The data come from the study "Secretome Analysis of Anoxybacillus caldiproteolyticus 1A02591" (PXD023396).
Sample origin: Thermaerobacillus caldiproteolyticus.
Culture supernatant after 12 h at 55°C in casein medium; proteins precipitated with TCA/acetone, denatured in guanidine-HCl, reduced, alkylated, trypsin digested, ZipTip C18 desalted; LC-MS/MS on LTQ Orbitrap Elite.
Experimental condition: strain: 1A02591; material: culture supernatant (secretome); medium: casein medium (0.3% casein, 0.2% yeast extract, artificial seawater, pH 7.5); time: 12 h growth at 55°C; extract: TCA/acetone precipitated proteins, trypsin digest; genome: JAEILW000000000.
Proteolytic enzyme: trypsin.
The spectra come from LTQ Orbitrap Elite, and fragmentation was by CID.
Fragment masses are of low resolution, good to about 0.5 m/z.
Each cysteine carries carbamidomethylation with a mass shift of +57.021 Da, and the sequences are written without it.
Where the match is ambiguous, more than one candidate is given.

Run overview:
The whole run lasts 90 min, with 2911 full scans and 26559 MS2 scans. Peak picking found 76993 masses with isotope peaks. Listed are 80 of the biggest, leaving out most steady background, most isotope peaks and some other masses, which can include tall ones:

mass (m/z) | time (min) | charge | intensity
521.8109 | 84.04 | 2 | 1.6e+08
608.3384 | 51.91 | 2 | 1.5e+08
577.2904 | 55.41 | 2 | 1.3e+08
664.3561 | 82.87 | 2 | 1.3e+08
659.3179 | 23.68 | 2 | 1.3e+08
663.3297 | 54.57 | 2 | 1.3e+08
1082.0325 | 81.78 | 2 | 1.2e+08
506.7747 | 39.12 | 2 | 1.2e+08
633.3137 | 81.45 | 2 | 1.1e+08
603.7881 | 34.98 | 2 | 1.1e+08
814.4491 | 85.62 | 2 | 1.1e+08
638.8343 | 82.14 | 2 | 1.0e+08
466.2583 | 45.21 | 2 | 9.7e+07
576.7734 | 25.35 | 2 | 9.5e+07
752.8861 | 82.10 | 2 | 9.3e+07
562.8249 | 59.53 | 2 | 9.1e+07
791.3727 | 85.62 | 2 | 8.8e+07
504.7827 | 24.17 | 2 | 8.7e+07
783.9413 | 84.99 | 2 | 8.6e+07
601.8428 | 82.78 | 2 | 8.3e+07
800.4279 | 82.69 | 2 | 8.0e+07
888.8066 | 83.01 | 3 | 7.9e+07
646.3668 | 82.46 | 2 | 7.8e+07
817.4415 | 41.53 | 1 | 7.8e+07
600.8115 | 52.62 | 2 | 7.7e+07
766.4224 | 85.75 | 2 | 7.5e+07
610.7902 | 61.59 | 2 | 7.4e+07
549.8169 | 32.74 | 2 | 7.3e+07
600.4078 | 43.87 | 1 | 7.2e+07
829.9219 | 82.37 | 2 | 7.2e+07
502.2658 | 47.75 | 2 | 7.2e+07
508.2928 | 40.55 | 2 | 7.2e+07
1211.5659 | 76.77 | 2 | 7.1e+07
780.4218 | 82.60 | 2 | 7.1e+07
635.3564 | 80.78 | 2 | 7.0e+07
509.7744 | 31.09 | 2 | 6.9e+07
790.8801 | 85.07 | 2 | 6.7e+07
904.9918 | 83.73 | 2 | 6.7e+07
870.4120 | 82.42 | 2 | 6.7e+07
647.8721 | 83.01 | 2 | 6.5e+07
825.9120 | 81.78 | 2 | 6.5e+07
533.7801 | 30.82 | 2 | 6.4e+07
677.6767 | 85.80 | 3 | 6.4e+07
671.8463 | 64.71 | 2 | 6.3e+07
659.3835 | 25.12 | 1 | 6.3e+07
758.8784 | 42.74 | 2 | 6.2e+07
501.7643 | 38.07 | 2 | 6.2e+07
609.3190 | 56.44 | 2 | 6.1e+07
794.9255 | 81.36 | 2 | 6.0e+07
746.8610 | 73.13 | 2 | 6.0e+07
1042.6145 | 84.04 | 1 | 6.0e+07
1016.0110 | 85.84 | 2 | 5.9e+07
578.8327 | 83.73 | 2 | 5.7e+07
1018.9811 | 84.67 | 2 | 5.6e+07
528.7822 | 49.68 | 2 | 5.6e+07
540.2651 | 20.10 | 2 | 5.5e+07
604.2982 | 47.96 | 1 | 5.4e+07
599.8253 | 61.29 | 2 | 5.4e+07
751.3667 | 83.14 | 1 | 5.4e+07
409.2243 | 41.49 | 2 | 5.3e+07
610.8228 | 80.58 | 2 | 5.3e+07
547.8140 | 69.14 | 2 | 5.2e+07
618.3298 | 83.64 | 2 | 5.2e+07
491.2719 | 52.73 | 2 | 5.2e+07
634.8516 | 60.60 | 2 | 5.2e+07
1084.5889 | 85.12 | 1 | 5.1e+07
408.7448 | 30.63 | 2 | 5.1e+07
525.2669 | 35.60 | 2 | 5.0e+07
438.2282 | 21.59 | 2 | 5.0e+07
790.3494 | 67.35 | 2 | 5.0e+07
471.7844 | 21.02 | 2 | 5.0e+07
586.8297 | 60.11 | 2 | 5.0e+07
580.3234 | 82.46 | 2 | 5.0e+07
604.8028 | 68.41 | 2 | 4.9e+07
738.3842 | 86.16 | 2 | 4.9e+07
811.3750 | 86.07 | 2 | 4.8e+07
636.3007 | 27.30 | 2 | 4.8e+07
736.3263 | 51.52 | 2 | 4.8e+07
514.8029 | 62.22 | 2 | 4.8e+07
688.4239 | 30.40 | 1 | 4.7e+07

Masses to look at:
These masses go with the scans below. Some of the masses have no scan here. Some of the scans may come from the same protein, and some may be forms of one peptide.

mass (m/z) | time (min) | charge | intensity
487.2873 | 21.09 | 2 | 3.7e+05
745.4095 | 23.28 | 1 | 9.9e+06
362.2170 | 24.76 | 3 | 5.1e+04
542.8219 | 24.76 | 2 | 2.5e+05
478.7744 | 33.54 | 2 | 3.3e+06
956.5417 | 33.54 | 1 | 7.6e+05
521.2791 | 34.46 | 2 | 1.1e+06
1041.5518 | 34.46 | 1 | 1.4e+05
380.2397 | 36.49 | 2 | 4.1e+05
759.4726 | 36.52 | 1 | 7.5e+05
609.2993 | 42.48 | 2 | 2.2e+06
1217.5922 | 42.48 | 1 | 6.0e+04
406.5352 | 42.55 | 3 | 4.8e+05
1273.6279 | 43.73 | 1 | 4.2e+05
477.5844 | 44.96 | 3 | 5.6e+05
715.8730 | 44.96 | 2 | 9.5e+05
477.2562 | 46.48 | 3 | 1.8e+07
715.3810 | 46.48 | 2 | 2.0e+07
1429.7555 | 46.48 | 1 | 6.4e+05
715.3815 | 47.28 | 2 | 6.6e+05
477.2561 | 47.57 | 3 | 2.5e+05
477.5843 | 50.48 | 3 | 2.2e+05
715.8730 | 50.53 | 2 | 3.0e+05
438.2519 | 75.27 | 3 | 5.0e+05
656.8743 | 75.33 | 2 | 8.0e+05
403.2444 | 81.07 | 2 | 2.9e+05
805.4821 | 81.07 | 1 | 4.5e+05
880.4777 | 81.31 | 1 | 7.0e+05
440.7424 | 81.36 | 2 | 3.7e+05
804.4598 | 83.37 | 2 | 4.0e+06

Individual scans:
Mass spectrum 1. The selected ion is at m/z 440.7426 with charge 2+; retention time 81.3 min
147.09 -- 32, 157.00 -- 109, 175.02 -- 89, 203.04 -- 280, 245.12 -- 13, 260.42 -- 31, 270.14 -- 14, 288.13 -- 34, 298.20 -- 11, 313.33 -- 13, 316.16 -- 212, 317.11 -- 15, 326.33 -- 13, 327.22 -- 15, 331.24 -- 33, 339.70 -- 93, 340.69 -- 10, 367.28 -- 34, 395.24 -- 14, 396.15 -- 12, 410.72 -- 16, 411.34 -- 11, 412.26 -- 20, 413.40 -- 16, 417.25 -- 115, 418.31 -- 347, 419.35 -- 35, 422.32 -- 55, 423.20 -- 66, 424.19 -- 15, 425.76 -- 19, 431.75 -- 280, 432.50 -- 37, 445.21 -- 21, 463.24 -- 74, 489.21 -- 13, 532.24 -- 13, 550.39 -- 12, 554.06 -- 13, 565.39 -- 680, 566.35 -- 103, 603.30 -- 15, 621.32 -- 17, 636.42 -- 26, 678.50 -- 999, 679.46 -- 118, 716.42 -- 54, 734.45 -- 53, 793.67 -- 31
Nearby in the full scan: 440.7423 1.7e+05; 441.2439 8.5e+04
Call: SDLFSALK [confident, 99%]
Peak assignments: {"147.09": "y1 +K", "260.42": "y2 +L", "331.24": "y3 +A", "418.31": "y4 +S", "565.39": "y5 +F", "678.50": "y6 +L", "339.70": "y6²⁺", "203.04": "b2 +SD", "316.16": "b3 +L", "463.24": "b4 +F", "734.45": "b7 +SAL", "445.21": "b4-H2O", "716.42": "b7-H2O", "175.02": "a2", "288.13": "a3", "431.75": "p-H2O²⁺", "419.35": "y4 iso1", "566.35": "y5 iso1", "679.46": "y6 iso1"}

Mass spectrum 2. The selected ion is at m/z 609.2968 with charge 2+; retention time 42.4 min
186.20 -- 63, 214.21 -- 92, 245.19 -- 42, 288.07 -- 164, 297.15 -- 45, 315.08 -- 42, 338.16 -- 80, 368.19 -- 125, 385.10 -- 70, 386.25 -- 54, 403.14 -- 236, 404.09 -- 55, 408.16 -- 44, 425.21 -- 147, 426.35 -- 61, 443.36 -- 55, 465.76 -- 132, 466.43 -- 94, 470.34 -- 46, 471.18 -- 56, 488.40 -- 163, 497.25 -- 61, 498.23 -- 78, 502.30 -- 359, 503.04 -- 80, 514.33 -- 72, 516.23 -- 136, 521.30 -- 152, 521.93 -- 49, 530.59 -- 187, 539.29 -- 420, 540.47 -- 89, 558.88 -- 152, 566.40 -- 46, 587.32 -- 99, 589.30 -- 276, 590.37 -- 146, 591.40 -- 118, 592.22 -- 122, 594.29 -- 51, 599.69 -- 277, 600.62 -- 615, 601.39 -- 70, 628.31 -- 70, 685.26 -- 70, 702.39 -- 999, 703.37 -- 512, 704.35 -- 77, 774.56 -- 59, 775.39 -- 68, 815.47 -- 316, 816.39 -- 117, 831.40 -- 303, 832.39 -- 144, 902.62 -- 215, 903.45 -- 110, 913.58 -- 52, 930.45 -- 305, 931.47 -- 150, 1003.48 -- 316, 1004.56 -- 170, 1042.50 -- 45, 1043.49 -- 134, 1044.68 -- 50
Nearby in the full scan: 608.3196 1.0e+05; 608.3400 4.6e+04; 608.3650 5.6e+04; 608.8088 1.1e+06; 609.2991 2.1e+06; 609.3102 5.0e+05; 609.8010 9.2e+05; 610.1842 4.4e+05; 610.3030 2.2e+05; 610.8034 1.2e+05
Call: TGEDIYNHIR [confident, 99%]
Peak assignments: {"425.21": "y3 +HIR", "539.29": "y4 +N", "702.39": "y5 +Y", "815.47": "y6 +I", "930.45": "y7 +D", "530.59": "y8²⁺ +E", "558.88": "y9²⁺ +G", "288.07": "b3 +TGE", "403.14": "b4 +D", "516.23": "b5 +I", "1043.49": "b9", "521.30": "y4-H2O", "685.26": "y5-NH3", "1042.50": "y8-NH3", "385.10": "b4-H2O", "498.23": "b5-H2O", "775.39": "b7-H2O", "465.76": "y7²⁺ or b8²⁺", "600.62": "p-H2O²⁺", "404.09": "b4 iso1", "540.47": "y4 iso1", "703.37": "y5 iso1", "816.39": "y6 iso1", "931.47": "y7 iso1", "1044.68": "b9 iso1"}

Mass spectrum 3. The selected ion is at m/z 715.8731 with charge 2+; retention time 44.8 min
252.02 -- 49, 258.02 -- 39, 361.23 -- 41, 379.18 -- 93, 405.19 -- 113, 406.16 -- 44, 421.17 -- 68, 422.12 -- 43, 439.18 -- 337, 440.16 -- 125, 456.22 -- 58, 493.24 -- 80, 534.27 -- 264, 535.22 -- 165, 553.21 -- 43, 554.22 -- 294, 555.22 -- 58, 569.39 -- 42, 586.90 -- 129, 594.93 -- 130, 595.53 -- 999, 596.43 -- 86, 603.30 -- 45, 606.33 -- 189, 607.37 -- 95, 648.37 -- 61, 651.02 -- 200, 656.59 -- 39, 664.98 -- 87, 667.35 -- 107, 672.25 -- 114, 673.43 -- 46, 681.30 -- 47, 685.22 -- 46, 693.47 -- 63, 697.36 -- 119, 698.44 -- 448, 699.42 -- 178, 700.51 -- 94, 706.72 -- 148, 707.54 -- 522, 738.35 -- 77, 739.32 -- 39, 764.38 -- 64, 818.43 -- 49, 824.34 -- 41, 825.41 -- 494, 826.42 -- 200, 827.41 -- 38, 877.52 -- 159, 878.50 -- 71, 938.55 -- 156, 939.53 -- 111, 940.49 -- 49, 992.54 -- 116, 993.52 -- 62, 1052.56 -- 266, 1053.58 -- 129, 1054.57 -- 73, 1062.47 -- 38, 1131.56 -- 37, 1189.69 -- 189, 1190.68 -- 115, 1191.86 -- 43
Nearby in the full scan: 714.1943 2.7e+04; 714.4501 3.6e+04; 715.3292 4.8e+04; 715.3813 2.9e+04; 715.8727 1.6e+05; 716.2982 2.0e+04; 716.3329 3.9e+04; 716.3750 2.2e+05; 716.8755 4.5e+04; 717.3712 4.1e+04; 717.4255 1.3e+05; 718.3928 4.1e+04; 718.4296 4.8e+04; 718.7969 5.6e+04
Call: IQHNISALN(+0.98)TYR [confident, 98%]
Peak assignments: {"439.18": "y3 +TYR", "554.22": "y4 +N(+0.98)", "667.35": "y5 +L", "738.35": "y6 +A", "825.41": "y7 +S", "938.55": "y8 +I", "1052.56": "y9 +N", "1189.69": "y10 +H", "595.53": "y10²⁺", "379.18": "b3 +IQH", "493.24": "b4 +N", "606.33": "b5 +I", "693.47": "b6 +S", "764.38": "b7 +A", "877.52": "b8 +L", "992.54": "b9 +N(+0.98)", "421.17": "y3-H2O", "361.23": "b3-H2O", "706.72": "p-H2O²⁺", "440.16": "y3 iso1", "555.22": "y4 iso1", "607.37": "b5 iso1", "739.32": "y6 iso1", "826.42": "y7 iso1", "878.50": "b8 iso1", "939.53": "y8 iso1", "993.52": "b9 iso1", "1053.58": "y9 iso1", "1190.68": "y10 iso1"}

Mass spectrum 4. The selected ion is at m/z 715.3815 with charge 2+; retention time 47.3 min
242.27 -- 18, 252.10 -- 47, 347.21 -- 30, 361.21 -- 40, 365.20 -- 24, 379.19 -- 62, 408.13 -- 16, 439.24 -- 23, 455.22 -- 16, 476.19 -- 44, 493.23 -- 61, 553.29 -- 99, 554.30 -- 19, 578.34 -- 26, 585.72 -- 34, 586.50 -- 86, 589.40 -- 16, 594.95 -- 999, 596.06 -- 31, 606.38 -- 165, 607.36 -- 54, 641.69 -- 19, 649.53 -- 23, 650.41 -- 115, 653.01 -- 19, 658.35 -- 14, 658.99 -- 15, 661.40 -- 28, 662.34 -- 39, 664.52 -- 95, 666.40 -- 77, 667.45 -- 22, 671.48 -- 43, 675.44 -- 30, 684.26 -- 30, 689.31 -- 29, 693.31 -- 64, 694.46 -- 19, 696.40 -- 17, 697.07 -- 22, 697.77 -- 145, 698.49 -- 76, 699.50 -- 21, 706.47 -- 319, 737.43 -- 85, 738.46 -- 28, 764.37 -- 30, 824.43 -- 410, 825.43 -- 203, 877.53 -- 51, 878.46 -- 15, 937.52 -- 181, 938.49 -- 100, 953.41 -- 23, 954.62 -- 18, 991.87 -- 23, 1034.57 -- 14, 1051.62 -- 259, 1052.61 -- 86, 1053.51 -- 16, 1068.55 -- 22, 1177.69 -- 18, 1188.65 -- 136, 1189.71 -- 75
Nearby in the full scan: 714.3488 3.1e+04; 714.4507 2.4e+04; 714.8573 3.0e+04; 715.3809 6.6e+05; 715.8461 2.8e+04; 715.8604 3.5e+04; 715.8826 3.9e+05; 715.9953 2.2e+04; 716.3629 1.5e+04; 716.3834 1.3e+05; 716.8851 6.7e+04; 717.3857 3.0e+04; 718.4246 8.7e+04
Compared with scan 3, the neutral mass is about 0.98 Da lighter. Shared peaks include scan 3's b3, b4, b5, b6, b7, b8 and y3.
Call: IQHNISALNTYR [confident, 99%]
Peak assignments: {"439.24": "y3 +TYR", "553.29": "y4 +N", "666.40": "y5 +L", "737.43": "y6 +A", "824.43": "y7 +S", "937.52": "y8 +I", "1051.62": "y9 +N", "1188.65": "y10 +H", "594.95": "y10²⁺", "379.19": "b3 +IQH", "493.23": "b4 +N", "606.38": "b5 +I", "693.31": "b6 +S", "764.37": "b7 +A", "877.53": "b8 +L", "361.21": "b3-H2O", "476.19": "b4-NH3", "675.44": "b6-H2O", "578.34": "a5", "706.47": "p-H2O²⁺", "554.30": "y4 iso1", "607.36": "b5 iso1", "667.45": "y5 iso1", "694.46": "b6 iso1", "738.46": "y6 iso1", "825.43": "y7 iso1", "878.46": "b8 iso1", "938.49": "y8 iso1", "1052.61": "y9 iso1", "1189.71": "y10 iso1"}

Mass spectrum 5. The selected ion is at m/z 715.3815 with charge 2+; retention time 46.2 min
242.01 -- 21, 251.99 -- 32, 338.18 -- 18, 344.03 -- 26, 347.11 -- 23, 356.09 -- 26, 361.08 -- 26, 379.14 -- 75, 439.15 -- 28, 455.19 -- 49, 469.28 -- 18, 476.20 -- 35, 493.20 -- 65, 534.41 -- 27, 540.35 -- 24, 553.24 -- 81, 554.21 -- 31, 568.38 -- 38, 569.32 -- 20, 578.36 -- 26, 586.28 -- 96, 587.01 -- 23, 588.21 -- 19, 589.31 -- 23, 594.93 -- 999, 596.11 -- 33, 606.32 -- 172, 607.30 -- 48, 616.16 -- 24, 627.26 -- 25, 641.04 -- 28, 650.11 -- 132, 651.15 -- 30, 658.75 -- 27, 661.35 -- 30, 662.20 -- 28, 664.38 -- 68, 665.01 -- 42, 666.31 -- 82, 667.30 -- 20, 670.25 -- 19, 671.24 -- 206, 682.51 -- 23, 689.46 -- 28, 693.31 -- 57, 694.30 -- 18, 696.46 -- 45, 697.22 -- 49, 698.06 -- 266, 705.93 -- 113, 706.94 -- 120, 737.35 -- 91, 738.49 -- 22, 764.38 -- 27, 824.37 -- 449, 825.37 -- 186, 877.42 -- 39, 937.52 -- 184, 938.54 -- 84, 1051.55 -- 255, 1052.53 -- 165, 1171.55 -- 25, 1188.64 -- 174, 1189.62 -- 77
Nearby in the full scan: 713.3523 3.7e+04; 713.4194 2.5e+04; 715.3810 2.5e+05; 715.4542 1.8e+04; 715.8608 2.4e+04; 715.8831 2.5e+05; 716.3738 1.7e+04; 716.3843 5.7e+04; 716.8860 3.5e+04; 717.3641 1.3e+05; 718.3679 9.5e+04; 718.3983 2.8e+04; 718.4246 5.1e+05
Same precursor as scan 4. Shared peaks include scan 4's y4, y5, y6, y7, y8, y9, y10 and y10²⁺.
Call: IQHNISALNTYR [confident, 99%]
Peak assignments: {"338.18": "y2 +YR", "439.15": "y3 +T", "553.24": "y4 +N", "666.31": "y5 +L", "737.35": "y6 +A", "824.37": "y7 +S", "937.52": "y8 +I", "1051.55": "y9 +N", "1188.64": "y10 +H", "594.93": "y10²⁺", "242.01": "b2 +IQ", "379.14": "b3 +H", "493.20": "b4 +N", "606.32": "b5 +I", "693.31": "b6 +S", "764.38": "b7 +A", "877.42": "b8 +L", "1171.55": "y10-NH3", "361.08": "b3-H2O", "476.20": "b4-NH3", "589.31": "b5-NH3", "578.36": "a5", "554.21": "y4 iso1", "607.30": "b5 iso1", "667.30": "y5 iso1", "694.30": "b6 iso1", "738.49": "y6 iso1", "825.37": "y7 iso1", "938.54": "y8 iso1", "1052.53": "y9 iso1", "1189.62": "y10 iso1"}

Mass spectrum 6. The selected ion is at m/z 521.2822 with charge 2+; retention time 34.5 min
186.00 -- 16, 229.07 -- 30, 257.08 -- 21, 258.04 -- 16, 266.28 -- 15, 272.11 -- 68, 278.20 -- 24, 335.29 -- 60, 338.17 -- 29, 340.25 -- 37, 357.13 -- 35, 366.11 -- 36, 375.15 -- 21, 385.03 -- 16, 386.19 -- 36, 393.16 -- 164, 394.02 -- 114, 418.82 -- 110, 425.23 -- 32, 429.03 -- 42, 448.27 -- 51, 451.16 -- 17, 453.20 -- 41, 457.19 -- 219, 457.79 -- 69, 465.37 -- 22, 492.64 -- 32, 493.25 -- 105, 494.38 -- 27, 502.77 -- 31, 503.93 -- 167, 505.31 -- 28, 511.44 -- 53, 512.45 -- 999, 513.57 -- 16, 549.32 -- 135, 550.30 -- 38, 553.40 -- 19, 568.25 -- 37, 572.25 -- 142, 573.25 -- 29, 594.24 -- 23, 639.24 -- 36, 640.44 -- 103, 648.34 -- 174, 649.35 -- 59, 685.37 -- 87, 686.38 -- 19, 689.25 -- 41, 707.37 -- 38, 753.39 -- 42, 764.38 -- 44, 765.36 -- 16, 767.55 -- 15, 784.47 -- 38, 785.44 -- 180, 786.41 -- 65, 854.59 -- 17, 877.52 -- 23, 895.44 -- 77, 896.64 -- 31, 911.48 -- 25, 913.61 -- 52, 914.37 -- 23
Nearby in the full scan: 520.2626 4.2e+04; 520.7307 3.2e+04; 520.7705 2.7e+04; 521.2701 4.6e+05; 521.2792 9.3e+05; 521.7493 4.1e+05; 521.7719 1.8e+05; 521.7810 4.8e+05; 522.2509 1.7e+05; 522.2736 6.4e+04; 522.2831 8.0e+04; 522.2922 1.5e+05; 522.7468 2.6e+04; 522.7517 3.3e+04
Call: GAGAHVTIGMK [fairly confident, 90%]
Peak assignments: {"278.20": "y2 +MK", "335.29": "y3 +G", "448.27": "y4 +I", "549.32": "y5 +T", "648.34": "y6 +V", "785.44": "y7 +H", "393.16": "y7²⁺", "913.61": "y9 +GA", "457.19": "y9²⁺", "257.08": "b4", "493.25": "b6 +HV", "594.24": "b7 +T", "707.37": "b8 +I", "764.38": "b9 +G", "877.52": "b10-H2O", "229.07": "a4", "512.45": "p-H2O²⁺", "494.38": "b6 iso1", "550.30": "y5 iso1", "649.35": "y6 iso1", "765.36": "b9 iso1", "786.41": "y7 iso1"}

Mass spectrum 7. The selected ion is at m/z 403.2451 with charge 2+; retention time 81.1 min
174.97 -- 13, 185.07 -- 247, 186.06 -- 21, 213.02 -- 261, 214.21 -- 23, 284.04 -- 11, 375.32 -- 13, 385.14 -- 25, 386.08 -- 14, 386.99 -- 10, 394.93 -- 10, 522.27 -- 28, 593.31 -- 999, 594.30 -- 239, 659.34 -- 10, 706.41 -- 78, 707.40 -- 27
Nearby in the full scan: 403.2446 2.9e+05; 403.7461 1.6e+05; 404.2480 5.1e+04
Call: VLADFLK [confident, 99%]
Peak assignments: {"522.27": "y4", "593.31": "y5 +A", "706.41": "y6 +L", "213.02": "b2 +VL", "659.34": "b6", "185.07": "a2", "594.30": "y5 iso1", "707.40": "y6 iso1"}

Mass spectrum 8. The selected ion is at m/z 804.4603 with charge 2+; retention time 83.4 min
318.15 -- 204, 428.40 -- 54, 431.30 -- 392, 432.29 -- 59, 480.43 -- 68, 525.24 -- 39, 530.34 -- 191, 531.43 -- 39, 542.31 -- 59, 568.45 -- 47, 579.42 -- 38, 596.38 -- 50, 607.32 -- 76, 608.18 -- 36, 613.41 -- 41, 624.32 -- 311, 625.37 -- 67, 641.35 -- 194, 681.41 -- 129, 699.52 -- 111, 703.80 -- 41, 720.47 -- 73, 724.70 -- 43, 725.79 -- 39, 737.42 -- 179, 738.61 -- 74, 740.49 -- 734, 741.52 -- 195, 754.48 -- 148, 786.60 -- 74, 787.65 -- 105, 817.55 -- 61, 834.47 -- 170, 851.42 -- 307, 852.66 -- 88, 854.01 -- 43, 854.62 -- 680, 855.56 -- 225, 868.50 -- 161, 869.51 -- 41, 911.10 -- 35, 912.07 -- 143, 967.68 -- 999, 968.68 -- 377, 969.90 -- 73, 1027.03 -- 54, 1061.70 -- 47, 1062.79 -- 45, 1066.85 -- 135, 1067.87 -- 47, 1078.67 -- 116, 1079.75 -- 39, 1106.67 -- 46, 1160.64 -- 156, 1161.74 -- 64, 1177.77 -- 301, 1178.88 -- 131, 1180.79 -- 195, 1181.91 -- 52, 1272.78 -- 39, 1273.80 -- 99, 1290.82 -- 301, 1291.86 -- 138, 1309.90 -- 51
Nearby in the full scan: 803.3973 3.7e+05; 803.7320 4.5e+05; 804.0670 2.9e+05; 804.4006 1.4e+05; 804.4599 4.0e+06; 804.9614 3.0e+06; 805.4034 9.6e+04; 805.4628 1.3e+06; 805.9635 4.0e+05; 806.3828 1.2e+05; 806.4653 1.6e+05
Call: LANENVLNPIVIGNK [confident, 99%]
Peak assignments: {"318.15": "y3 +GNK", "431.30": "y4 +I", "530.34": "y5 +V", "740.49": "y7 +PI", "854.62": "y8 +N", "967.68": "y9 +L", "1066.85": "y10 +V", "1180.79": "y11 +N", "1309.90": "y12 +E", "542.31": "b5", "641.35": "b6 +V", "754.48": "b7 +L", "868.50": "b8 +N", "1078.67": "b10 +PI", "1177.77": "b11 +V", "1290.82": "b12 +I", "525.24": "b5-NH3", "624.32": "b6-NH3", "737.42": "b7-NH3", "1061.70": "b10-NH3", "1160.64": "b11-NH3", "1272.78": "b12-H2O", "1273.80": "b12-NH3", "613.41": "a6", "432.29": "y4 iso1", "531.43": "y5 iso1", "738.61": "b7-NH3 iso1", "741.52": "y7 iso1", "855.56": "y8 iso1", "869.51": "b8 iso1", "968.68": "y9 iso1", "1067.87": "y10 iso1", "1079.75": "b10 iso1", "1161.74": "b11-NH3 iso1", "1178.88": "b11 iso1", "1181.91": "y11 iso1", "1291.86": "b12 iso1"}

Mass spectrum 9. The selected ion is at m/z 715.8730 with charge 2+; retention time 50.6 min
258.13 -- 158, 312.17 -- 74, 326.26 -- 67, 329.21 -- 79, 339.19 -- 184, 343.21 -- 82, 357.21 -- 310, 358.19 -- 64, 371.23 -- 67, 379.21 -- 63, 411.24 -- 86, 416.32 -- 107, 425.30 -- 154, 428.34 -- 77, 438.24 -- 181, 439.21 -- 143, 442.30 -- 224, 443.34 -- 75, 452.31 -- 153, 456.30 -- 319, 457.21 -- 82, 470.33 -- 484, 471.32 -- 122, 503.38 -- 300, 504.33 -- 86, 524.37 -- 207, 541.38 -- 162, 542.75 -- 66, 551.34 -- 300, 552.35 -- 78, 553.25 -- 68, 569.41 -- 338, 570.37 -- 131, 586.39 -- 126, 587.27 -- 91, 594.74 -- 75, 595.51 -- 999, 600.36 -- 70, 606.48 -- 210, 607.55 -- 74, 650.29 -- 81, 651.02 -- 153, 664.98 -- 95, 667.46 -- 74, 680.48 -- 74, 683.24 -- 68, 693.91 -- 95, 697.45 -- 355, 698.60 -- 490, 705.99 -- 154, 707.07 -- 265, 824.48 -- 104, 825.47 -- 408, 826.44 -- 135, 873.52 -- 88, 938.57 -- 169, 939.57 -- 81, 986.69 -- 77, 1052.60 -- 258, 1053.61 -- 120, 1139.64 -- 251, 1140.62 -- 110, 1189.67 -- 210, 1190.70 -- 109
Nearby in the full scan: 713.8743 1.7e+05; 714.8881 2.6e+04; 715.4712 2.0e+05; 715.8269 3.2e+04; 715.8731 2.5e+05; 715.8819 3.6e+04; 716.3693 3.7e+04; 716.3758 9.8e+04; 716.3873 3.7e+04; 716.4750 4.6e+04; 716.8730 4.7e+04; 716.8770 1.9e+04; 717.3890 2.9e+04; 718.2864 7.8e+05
The same precursor as scan 3, but 6 min later. Shared peaks include that scan's b3, b5, y5, y7, y8, y9, y10 and y10²⁺.
Call: IQHNISALN(+0.98)TYR [fairly confident, 85%]
Peak assignments: {"667.46": "y5", "825.47": "y7 +SA", "938.57": "y8 +I", "1052.60": "y9 +N", "1189.67": "y10 +H", "595.51": "y10²⁺", "379.21": "b3 +IQH", "606.48": "b5 +NI", "650.29": "y5-NH3 or y11-H2O²⁺", "707.07": "p-H2O²⁺", "607.55": "b5 iso1", "826.44": "y7 iso1", "939.57": "y8 iso1", "1053.61": "y9 iso1", "1190.70": "y10 iso1"}

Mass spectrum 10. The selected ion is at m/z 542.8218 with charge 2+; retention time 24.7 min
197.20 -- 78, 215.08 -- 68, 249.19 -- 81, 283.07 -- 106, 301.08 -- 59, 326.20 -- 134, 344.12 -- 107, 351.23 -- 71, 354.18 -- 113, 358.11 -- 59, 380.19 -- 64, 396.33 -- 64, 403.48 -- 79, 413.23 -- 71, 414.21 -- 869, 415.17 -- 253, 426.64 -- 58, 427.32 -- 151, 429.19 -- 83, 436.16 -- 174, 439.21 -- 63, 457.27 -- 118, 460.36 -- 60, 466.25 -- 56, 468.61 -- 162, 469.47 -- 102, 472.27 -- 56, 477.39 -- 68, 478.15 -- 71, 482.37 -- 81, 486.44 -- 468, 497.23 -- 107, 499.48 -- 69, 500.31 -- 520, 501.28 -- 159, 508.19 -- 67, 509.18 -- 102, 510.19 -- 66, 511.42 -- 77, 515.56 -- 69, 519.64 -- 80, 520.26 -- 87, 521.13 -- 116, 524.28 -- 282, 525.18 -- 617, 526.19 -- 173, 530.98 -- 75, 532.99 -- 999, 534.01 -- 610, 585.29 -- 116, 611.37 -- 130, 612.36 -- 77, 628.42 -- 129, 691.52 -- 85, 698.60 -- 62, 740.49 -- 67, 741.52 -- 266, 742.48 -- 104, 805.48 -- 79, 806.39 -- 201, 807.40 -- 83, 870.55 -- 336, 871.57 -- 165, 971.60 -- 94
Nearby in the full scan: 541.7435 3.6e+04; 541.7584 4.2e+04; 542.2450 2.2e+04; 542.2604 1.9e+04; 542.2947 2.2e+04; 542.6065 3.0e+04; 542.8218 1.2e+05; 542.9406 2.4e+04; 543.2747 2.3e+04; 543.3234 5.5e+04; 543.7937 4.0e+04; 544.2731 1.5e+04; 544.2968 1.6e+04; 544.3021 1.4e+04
Call: ITELQPAGKK [confident, 99%]
Peak assignments: {"500.31": "y5", "628.42": "y6 +Q", "741.52": "y7 +L", "870.55": "y8 +E", "971.60": "y9 +T", "486.44": "y9²⁺", "215.08": "b2 +IT", "344.12": "b3 +E", "457.27": "b4 +L", "585.29": "b5 +Q", "482.37": "y5-H2O", "611.37": "y6-NH3", "197.20": "b2-H2O", "326.20": "b3-H2O", "439.21": "b4-H2O", "501.28": "y5 iso1", "742.48": "y7 iso1", "871.57": "y8 iso1"}

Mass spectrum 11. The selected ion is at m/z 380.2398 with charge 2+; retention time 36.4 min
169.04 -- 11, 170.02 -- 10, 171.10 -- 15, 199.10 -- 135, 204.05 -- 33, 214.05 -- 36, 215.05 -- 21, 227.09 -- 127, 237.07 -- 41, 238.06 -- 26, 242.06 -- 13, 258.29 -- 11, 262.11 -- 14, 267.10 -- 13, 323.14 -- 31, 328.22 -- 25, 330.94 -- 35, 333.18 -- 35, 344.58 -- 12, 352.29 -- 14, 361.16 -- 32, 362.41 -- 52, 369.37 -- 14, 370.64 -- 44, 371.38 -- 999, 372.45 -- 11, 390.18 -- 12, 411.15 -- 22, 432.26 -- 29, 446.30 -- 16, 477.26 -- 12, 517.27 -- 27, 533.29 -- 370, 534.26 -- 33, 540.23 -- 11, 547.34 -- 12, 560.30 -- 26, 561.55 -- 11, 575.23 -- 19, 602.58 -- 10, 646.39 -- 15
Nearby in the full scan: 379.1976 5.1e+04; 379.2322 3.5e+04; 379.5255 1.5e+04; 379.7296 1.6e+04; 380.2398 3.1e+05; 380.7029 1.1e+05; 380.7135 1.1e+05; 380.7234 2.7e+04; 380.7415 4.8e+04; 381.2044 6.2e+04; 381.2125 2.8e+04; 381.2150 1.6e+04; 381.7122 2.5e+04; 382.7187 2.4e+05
Call: ILTAVSR [confident, 98%]
Peak assignments: {"361.16": "y3 +VSR", "432.26": "y4 +A", "533.29": "y5 +T", "227.09": "b2 +IL", "328.22": "b3 +T", "199.10": "a2", "371.38": "p-H2O²⁺", "534.26": "y5 iso1"}

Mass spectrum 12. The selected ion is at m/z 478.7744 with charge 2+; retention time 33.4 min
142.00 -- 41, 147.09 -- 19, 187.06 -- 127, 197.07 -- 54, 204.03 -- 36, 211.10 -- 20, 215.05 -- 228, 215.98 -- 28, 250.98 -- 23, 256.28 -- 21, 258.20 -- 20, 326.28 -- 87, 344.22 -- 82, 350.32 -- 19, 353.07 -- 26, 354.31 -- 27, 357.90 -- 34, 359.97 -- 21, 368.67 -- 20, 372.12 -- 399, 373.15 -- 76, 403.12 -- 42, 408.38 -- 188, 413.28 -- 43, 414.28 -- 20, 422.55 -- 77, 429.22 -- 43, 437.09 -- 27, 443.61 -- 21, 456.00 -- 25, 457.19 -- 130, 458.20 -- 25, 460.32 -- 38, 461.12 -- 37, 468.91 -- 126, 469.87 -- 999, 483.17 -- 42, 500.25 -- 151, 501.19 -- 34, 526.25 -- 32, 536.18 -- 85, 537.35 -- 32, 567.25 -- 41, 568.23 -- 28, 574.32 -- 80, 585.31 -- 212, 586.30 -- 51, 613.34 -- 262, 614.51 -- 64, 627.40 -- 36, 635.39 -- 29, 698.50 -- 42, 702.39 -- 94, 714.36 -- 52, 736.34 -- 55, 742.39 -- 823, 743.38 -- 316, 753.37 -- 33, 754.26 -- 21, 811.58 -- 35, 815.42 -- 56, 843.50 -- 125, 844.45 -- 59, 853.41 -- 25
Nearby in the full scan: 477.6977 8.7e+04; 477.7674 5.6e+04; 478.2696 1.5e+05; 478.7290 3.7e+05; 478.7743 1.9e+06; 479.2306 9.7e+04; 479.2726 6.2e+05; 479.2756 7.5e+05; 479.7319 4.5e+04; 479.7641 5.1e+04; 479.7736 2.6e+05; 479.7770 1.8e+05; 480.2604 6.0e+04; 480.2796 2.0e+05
Relative to scan 10, this peptide measures about 128.09 Da lighter. Shared peaks include scan 10's b2, b3, b4 and b5. Moved by the same mass: that scan's y5 to 372.12 (y4 here), y6 to 500.25 (y5 here), y7 to 613.34 (y6 here), y8 to 742.39 (y7 here), y9 to 843.50 (y8 here).
Call: ITELQPAGK [confident, 99%]
Peak assignments: {"147.09": "y1 +K", "204.03": "y2 +G", "372.12": "y4 +PA", "500.25": "y5 +Q", "613.34": "y6 +L", "742.39": "y7 +E", "843.50": "y8 +T", "215.05": "b2 +IT", "344.22": "b3 +E", "457.19": "b4 +L", "585.31": "b5 +Q", "753.37": "b7 +PA", "258.20": "y3-NH3", "197.07": "b2-H2O", "326.28": "b3-H2O", "567.25": "b5-H2O", "736.34": "b7-NH3", "187.06": "a2 or y2-NH3", "469.87": "p-H2O²⁺", "373.15": "y4 iso1", "458.20": "b4 iso1", "501.19": "y5 iso1", "586.30": "b5 iso1", "614.51": "y6 iso1", "743.38": "y7 iso1", "754.26": "b7 iso1", "844.45": "y8 iso1"}

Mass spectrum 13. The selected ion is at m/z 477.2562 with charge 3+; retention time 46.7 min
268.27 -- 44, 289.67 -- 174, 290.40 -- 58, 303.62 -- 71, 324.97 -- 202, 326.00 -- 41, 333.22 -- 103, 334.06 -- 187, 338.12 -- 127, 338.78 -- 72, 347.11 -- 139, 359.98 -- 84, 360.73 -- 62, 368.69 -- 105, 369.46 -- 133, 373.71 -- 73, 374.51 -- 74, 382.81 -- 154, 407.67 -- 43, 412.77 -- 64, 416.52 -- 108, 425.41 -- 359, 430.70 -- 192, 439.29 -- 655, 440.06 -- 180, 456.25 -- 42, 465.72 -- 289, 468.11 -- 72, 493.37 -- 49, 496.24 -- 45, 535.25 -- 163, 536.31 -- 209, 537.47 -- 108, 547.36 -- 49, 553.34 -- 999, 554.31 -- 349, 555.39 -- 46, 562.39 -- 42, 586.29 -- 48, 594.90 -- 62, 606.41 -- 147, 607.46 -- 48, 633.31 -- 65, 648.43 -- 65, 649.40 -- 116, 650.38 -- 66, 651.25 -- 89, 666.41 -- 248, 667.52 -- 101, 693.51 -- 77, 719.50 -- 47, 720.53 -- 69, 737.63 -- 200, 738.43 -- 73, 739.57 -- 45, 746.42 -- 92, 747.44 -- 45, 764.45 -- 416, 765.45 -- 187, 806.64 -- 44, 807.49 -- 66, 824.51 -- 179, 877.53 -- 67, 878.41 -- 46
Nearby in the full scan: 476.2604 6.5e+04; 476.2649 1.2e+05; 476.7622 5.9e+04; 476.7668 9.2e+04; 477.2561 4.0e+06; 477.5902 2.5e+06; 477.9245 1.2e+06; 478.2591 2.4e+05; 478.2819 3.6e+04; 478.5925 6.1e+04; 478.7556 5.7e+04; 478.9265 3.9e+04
Same neutral mass as scan 4, at another charge. The peaks in common include scan 4's b6, b7, b8, y3, y4, y5, y7 and y10²⁺.
Call: IQHNISALNTYR [confident, 99%]
Peak assignments: {"439.29": "y3 +TYR", "553.34": "y4 +N", "666.41": "y5 +L", "369.46": "y6²⁺ +A", "824.51": "y7 +S", "412.77": "y7²⁺", "594.90": "y10²⁺ +HNI", "493.37": "b4", "606.41": "b5 +I", "693.51": "b6 +S", "347.11": "b6²⁺", "764.45": "b7 +A", "382.81": "b7²⁺", "877.53": "b8 +L", "536.31": "y4-NH3", "648.43": "y5-H2O", "649.40": "y5-NH3", "807.49": "y7-NH3", "746.42": "b7-H2O", "338.12": "y2 or b6-H2O²⁺", "554.31": "y4 iso1", "607.46": "b5 iso1", "667.52": "y5 iso1", "765.45": "b7 iso1", "878.41": "b8 iso1"}

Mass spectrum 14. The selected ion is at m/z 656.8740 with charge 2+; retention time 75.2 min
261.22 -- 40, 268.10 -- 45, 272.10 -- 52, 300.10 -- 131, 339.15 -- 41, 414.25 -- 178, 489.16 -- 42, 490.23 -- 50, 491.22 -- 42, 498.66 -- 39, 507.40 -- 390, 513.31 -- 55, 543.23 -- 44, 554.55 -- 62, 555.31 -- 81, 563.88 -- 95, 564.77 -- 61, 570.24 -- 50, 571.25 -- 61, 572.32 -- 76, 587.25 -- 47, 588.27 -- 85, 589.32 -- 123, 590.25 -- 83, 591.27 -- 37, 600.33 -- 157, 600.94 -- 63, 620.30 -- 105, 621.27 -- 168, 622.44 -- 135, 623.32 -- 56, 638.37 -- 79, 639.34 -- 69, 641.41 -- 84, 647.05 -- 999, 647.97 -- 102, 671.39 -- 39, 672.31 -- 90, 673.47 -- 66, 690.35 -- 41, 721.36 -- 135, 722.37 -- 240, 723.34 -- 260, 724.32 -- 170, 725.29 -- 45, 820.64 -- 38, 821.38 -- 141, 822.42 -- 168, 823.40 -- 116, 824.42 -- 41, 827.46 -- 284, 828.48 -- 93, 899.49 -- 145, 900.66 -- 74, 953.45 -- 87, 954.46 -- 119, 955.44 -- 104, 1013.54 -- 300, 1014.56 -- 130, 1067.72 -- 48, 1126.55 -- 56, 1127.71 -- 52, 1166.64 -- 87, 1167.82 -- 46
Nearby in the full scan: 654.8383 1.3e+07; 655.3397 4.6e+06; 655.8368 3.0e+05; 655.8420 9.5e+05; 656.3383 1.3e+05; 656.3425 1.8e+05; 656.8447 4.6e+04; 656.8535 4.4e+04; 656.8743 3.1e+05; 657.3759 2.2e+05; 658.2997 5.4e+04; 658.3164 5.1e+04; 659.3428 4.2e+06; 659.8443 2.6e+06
Call: IWWGEKVPAVK [confident, 99%]
Peak assignments: {"414.25": "y4", "513.31": "y5 +V", "641.41": "y6 +K", "827.46": "y8 +GE", "1013.54": "y9 +W", "507.40": "y9²⁺", "600.33": "y10²⁺ +W", "300.10": "b2 +IW", "543.23": "b4 +WG", "672.31": "b5 +E", "899.49": "b7 +KV", "1166.64": "b10 +PAV", "272.10": "a2", "828.48": "y8 iso1", "900.66": "b7 iso1", "1014.56": "y9 iso1", "1167.82": "b10 iso1"}

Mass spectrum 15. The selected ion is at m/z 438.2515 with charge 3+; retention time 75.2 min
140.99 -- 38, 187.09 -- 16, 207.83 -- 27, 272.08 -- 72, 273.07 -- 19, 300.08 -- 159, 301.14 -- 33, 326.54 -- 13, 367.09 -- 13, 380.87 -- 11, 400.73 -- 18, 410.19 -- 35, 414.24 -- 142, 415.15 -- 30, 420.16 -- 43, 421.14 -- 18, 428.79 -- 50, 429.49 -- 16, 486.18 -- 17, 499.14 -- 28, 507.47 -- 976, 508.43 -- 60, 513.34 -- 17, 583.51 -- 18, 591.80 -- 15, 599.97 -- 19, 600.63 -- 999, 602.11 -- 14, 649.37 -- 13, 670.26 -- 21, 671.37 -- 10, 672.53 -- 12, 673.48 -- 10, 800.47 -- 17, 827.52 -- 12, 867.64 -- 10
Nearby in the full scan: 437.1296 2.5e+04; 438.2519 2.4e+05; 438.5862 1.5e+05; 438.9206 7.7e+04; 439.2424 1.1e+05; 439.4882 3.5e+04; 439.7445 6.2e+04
Same neutral mass as scan 14, in a different charge state and at about the same time. Recurring here: scan 14's b2, y4, y5, y8, y9²⁺ and y10²⁺.
Call: IWWGEKVPAVK [confident, 99%]
Peak assignments: {"414.24": "y4", "207.83": "y4²⁺", "513.34": "y5 +V", "827.52": "y8 +GEK", "507.47": "y9²⁺ +W", "600.63": "y10²⁺ +W", "300.08": "b2 +IW", "415.15": "y4 iso1"}

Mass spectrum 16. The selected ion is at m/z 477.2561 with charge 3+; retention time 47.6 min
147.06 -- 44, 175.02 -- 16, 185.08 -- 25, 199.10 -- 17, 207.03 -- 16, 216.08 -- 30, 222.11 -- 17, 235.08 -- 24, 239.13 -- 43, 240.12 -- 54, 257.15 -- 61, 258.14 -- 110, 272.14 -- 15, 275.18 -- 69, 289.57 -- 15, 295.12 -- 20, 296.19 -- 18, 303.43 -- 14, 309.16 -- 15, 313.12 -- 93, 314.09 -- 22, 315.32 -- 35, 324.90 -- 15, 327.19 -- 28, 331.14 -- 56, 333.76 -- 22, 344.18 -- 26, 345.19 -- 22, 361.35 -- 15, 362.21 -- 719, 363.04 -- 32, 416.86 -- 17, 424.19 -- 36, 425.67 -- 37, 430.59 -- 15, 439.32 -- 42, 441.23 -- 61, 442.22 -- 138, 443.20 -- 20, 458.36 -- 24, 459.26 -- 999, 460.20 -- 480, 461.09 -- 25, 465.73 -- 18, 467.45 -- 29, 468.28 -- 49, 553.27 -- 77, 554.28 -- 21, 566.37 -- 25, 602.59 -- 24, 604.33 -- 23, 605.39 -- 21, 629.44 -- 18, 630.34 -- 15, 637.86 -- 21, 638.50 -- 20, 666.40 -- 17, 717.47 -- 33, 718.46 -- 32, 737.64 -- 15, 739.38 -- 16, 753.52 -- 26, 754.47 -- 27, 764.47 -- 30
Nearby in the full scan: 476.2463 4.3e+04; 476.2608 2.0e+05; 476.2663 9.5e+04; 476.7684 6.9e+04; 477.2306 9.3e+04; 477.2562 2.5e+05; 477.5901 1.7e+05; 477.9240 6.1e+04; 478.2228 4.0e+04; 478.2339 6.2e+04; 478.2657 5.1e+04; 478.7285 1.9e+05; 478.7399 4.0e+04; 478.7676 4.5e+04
Call: IQHNISALNTYR [fairly confident, 90%]
Peak assignments: {"553.27": "y4", "764.47": "b7", "362.21": "b3-NH3", "363.04": "b3-NH3 iso1", "554.28": "y4 iso1"}

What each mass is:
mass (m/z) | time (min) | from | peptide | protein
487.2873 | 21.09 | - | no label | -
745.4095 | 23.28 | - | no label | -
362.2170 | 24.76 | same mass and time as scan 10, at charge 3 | ITELQPAGKK | fmt
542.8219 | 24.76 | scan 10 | ITELQPAGKK | fmt
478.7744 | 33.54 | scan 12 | ITELQPAGK | fmt
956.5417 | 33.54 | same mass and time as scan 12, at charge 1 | ITELQPAGK | fmt
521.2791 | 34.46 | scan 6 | GAGAHVTIGMK | fmt
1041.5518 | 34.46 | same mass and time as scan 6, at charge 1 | GAGAHVTIGMK | fmt
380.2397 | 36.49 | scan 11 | ILTAVSR | Phosphate acetyltransferase (A0A7V9Z5H7)
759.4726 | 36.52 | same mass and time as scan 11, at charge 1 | ILTAVSR | Phosphate acetyltransferase (A0A7V9Z5H7)
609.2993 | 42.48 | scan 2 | TGEDIYNHIR | fmt
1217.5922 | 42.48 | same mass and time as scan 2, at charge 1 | TGEDIYNHIR | fmt
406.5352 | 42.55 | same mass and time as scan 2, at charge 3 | TGEDIYNHIR | fmt
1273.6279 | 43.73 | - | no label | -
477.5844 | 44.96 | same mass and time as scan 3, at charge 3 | IQHNISALN(+0.98)TYR | Flagellin (A0A7W0BXJ9)
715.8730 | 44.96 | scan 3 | IQHNISALN(+0.98)TYR | Flagellin (A0A7W0BXJ9)
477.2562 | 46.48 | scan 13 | IQHNISALNTYR | Flagellin (A0A7W0BXJ9)
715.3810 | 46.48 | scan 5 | IQHNISALNTYR | Flagellin (A0A7W0BXJ9)
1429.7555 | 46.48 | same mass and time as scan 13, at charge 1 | IQHNISALNTYR | Flagellin (A0A7W0BXJ9)
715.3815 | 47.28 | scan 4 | IQHNISALNTYR | Flagellin (A0A7W0BXJ9)
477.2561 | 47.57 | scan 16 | IQHNISALNTYR | Flagellin (A0A7W0BXJ9)
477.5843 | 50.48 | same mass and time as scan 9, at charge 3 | IQHNISALN(+0.98)TYR | Flagellin (A0A7W0BXJ9)
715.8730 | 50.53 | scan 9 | IQHNISALN(+0.98)TYR | Flagellin (A0A7W0BXJ9)
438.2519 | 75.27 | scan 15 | IWWGEKVPAVK | fmt
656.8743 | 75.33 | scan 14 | IWWGEKVPAVK | fmt
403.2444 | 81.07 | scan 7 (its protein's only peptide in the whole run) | VLADFLK | YwhD family protein (A0A7W0BXD0) (rests on one peptide)
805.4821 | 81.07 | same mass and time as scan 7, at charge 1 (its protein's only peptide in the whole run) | VLADFLK | YwhD family protein (A0A7W0BXD0) (rests on one peptide)
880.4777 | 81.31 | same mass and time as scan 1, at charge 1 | SDLFSALK | Phosphate acetyltransferase (A0A7V9Z5H7)
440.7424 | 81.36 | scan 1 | SDLFSALK | Phosphate acetyltransferase (A0A7V9Z5H7)
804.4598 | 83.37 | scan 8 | LANENVLNPIVIGNK | Phosphate acetyltransferase (A0A7V9Z5H7)

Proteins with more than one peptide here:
- Scans 1, 8 and 11: 3 peptides of Phosphate acetyltransferase (HNR31_001192, A0A7V9Z5H7, Thermaerobacillus caldiproteolyticus). These scans cover residues 2-9 and 29-50 of its 323 residues.
- Scans 2, 6, 10, 12, 14 and 15: 5 peptides of Methionyl-tRNA formyltransferase (fmt, A0A7V9Z4T8, Thermaerobacillus caldiproteolyticus). These scans cover residues 217-226, 245-255, 282-291 and 301-311 of its 318 residues.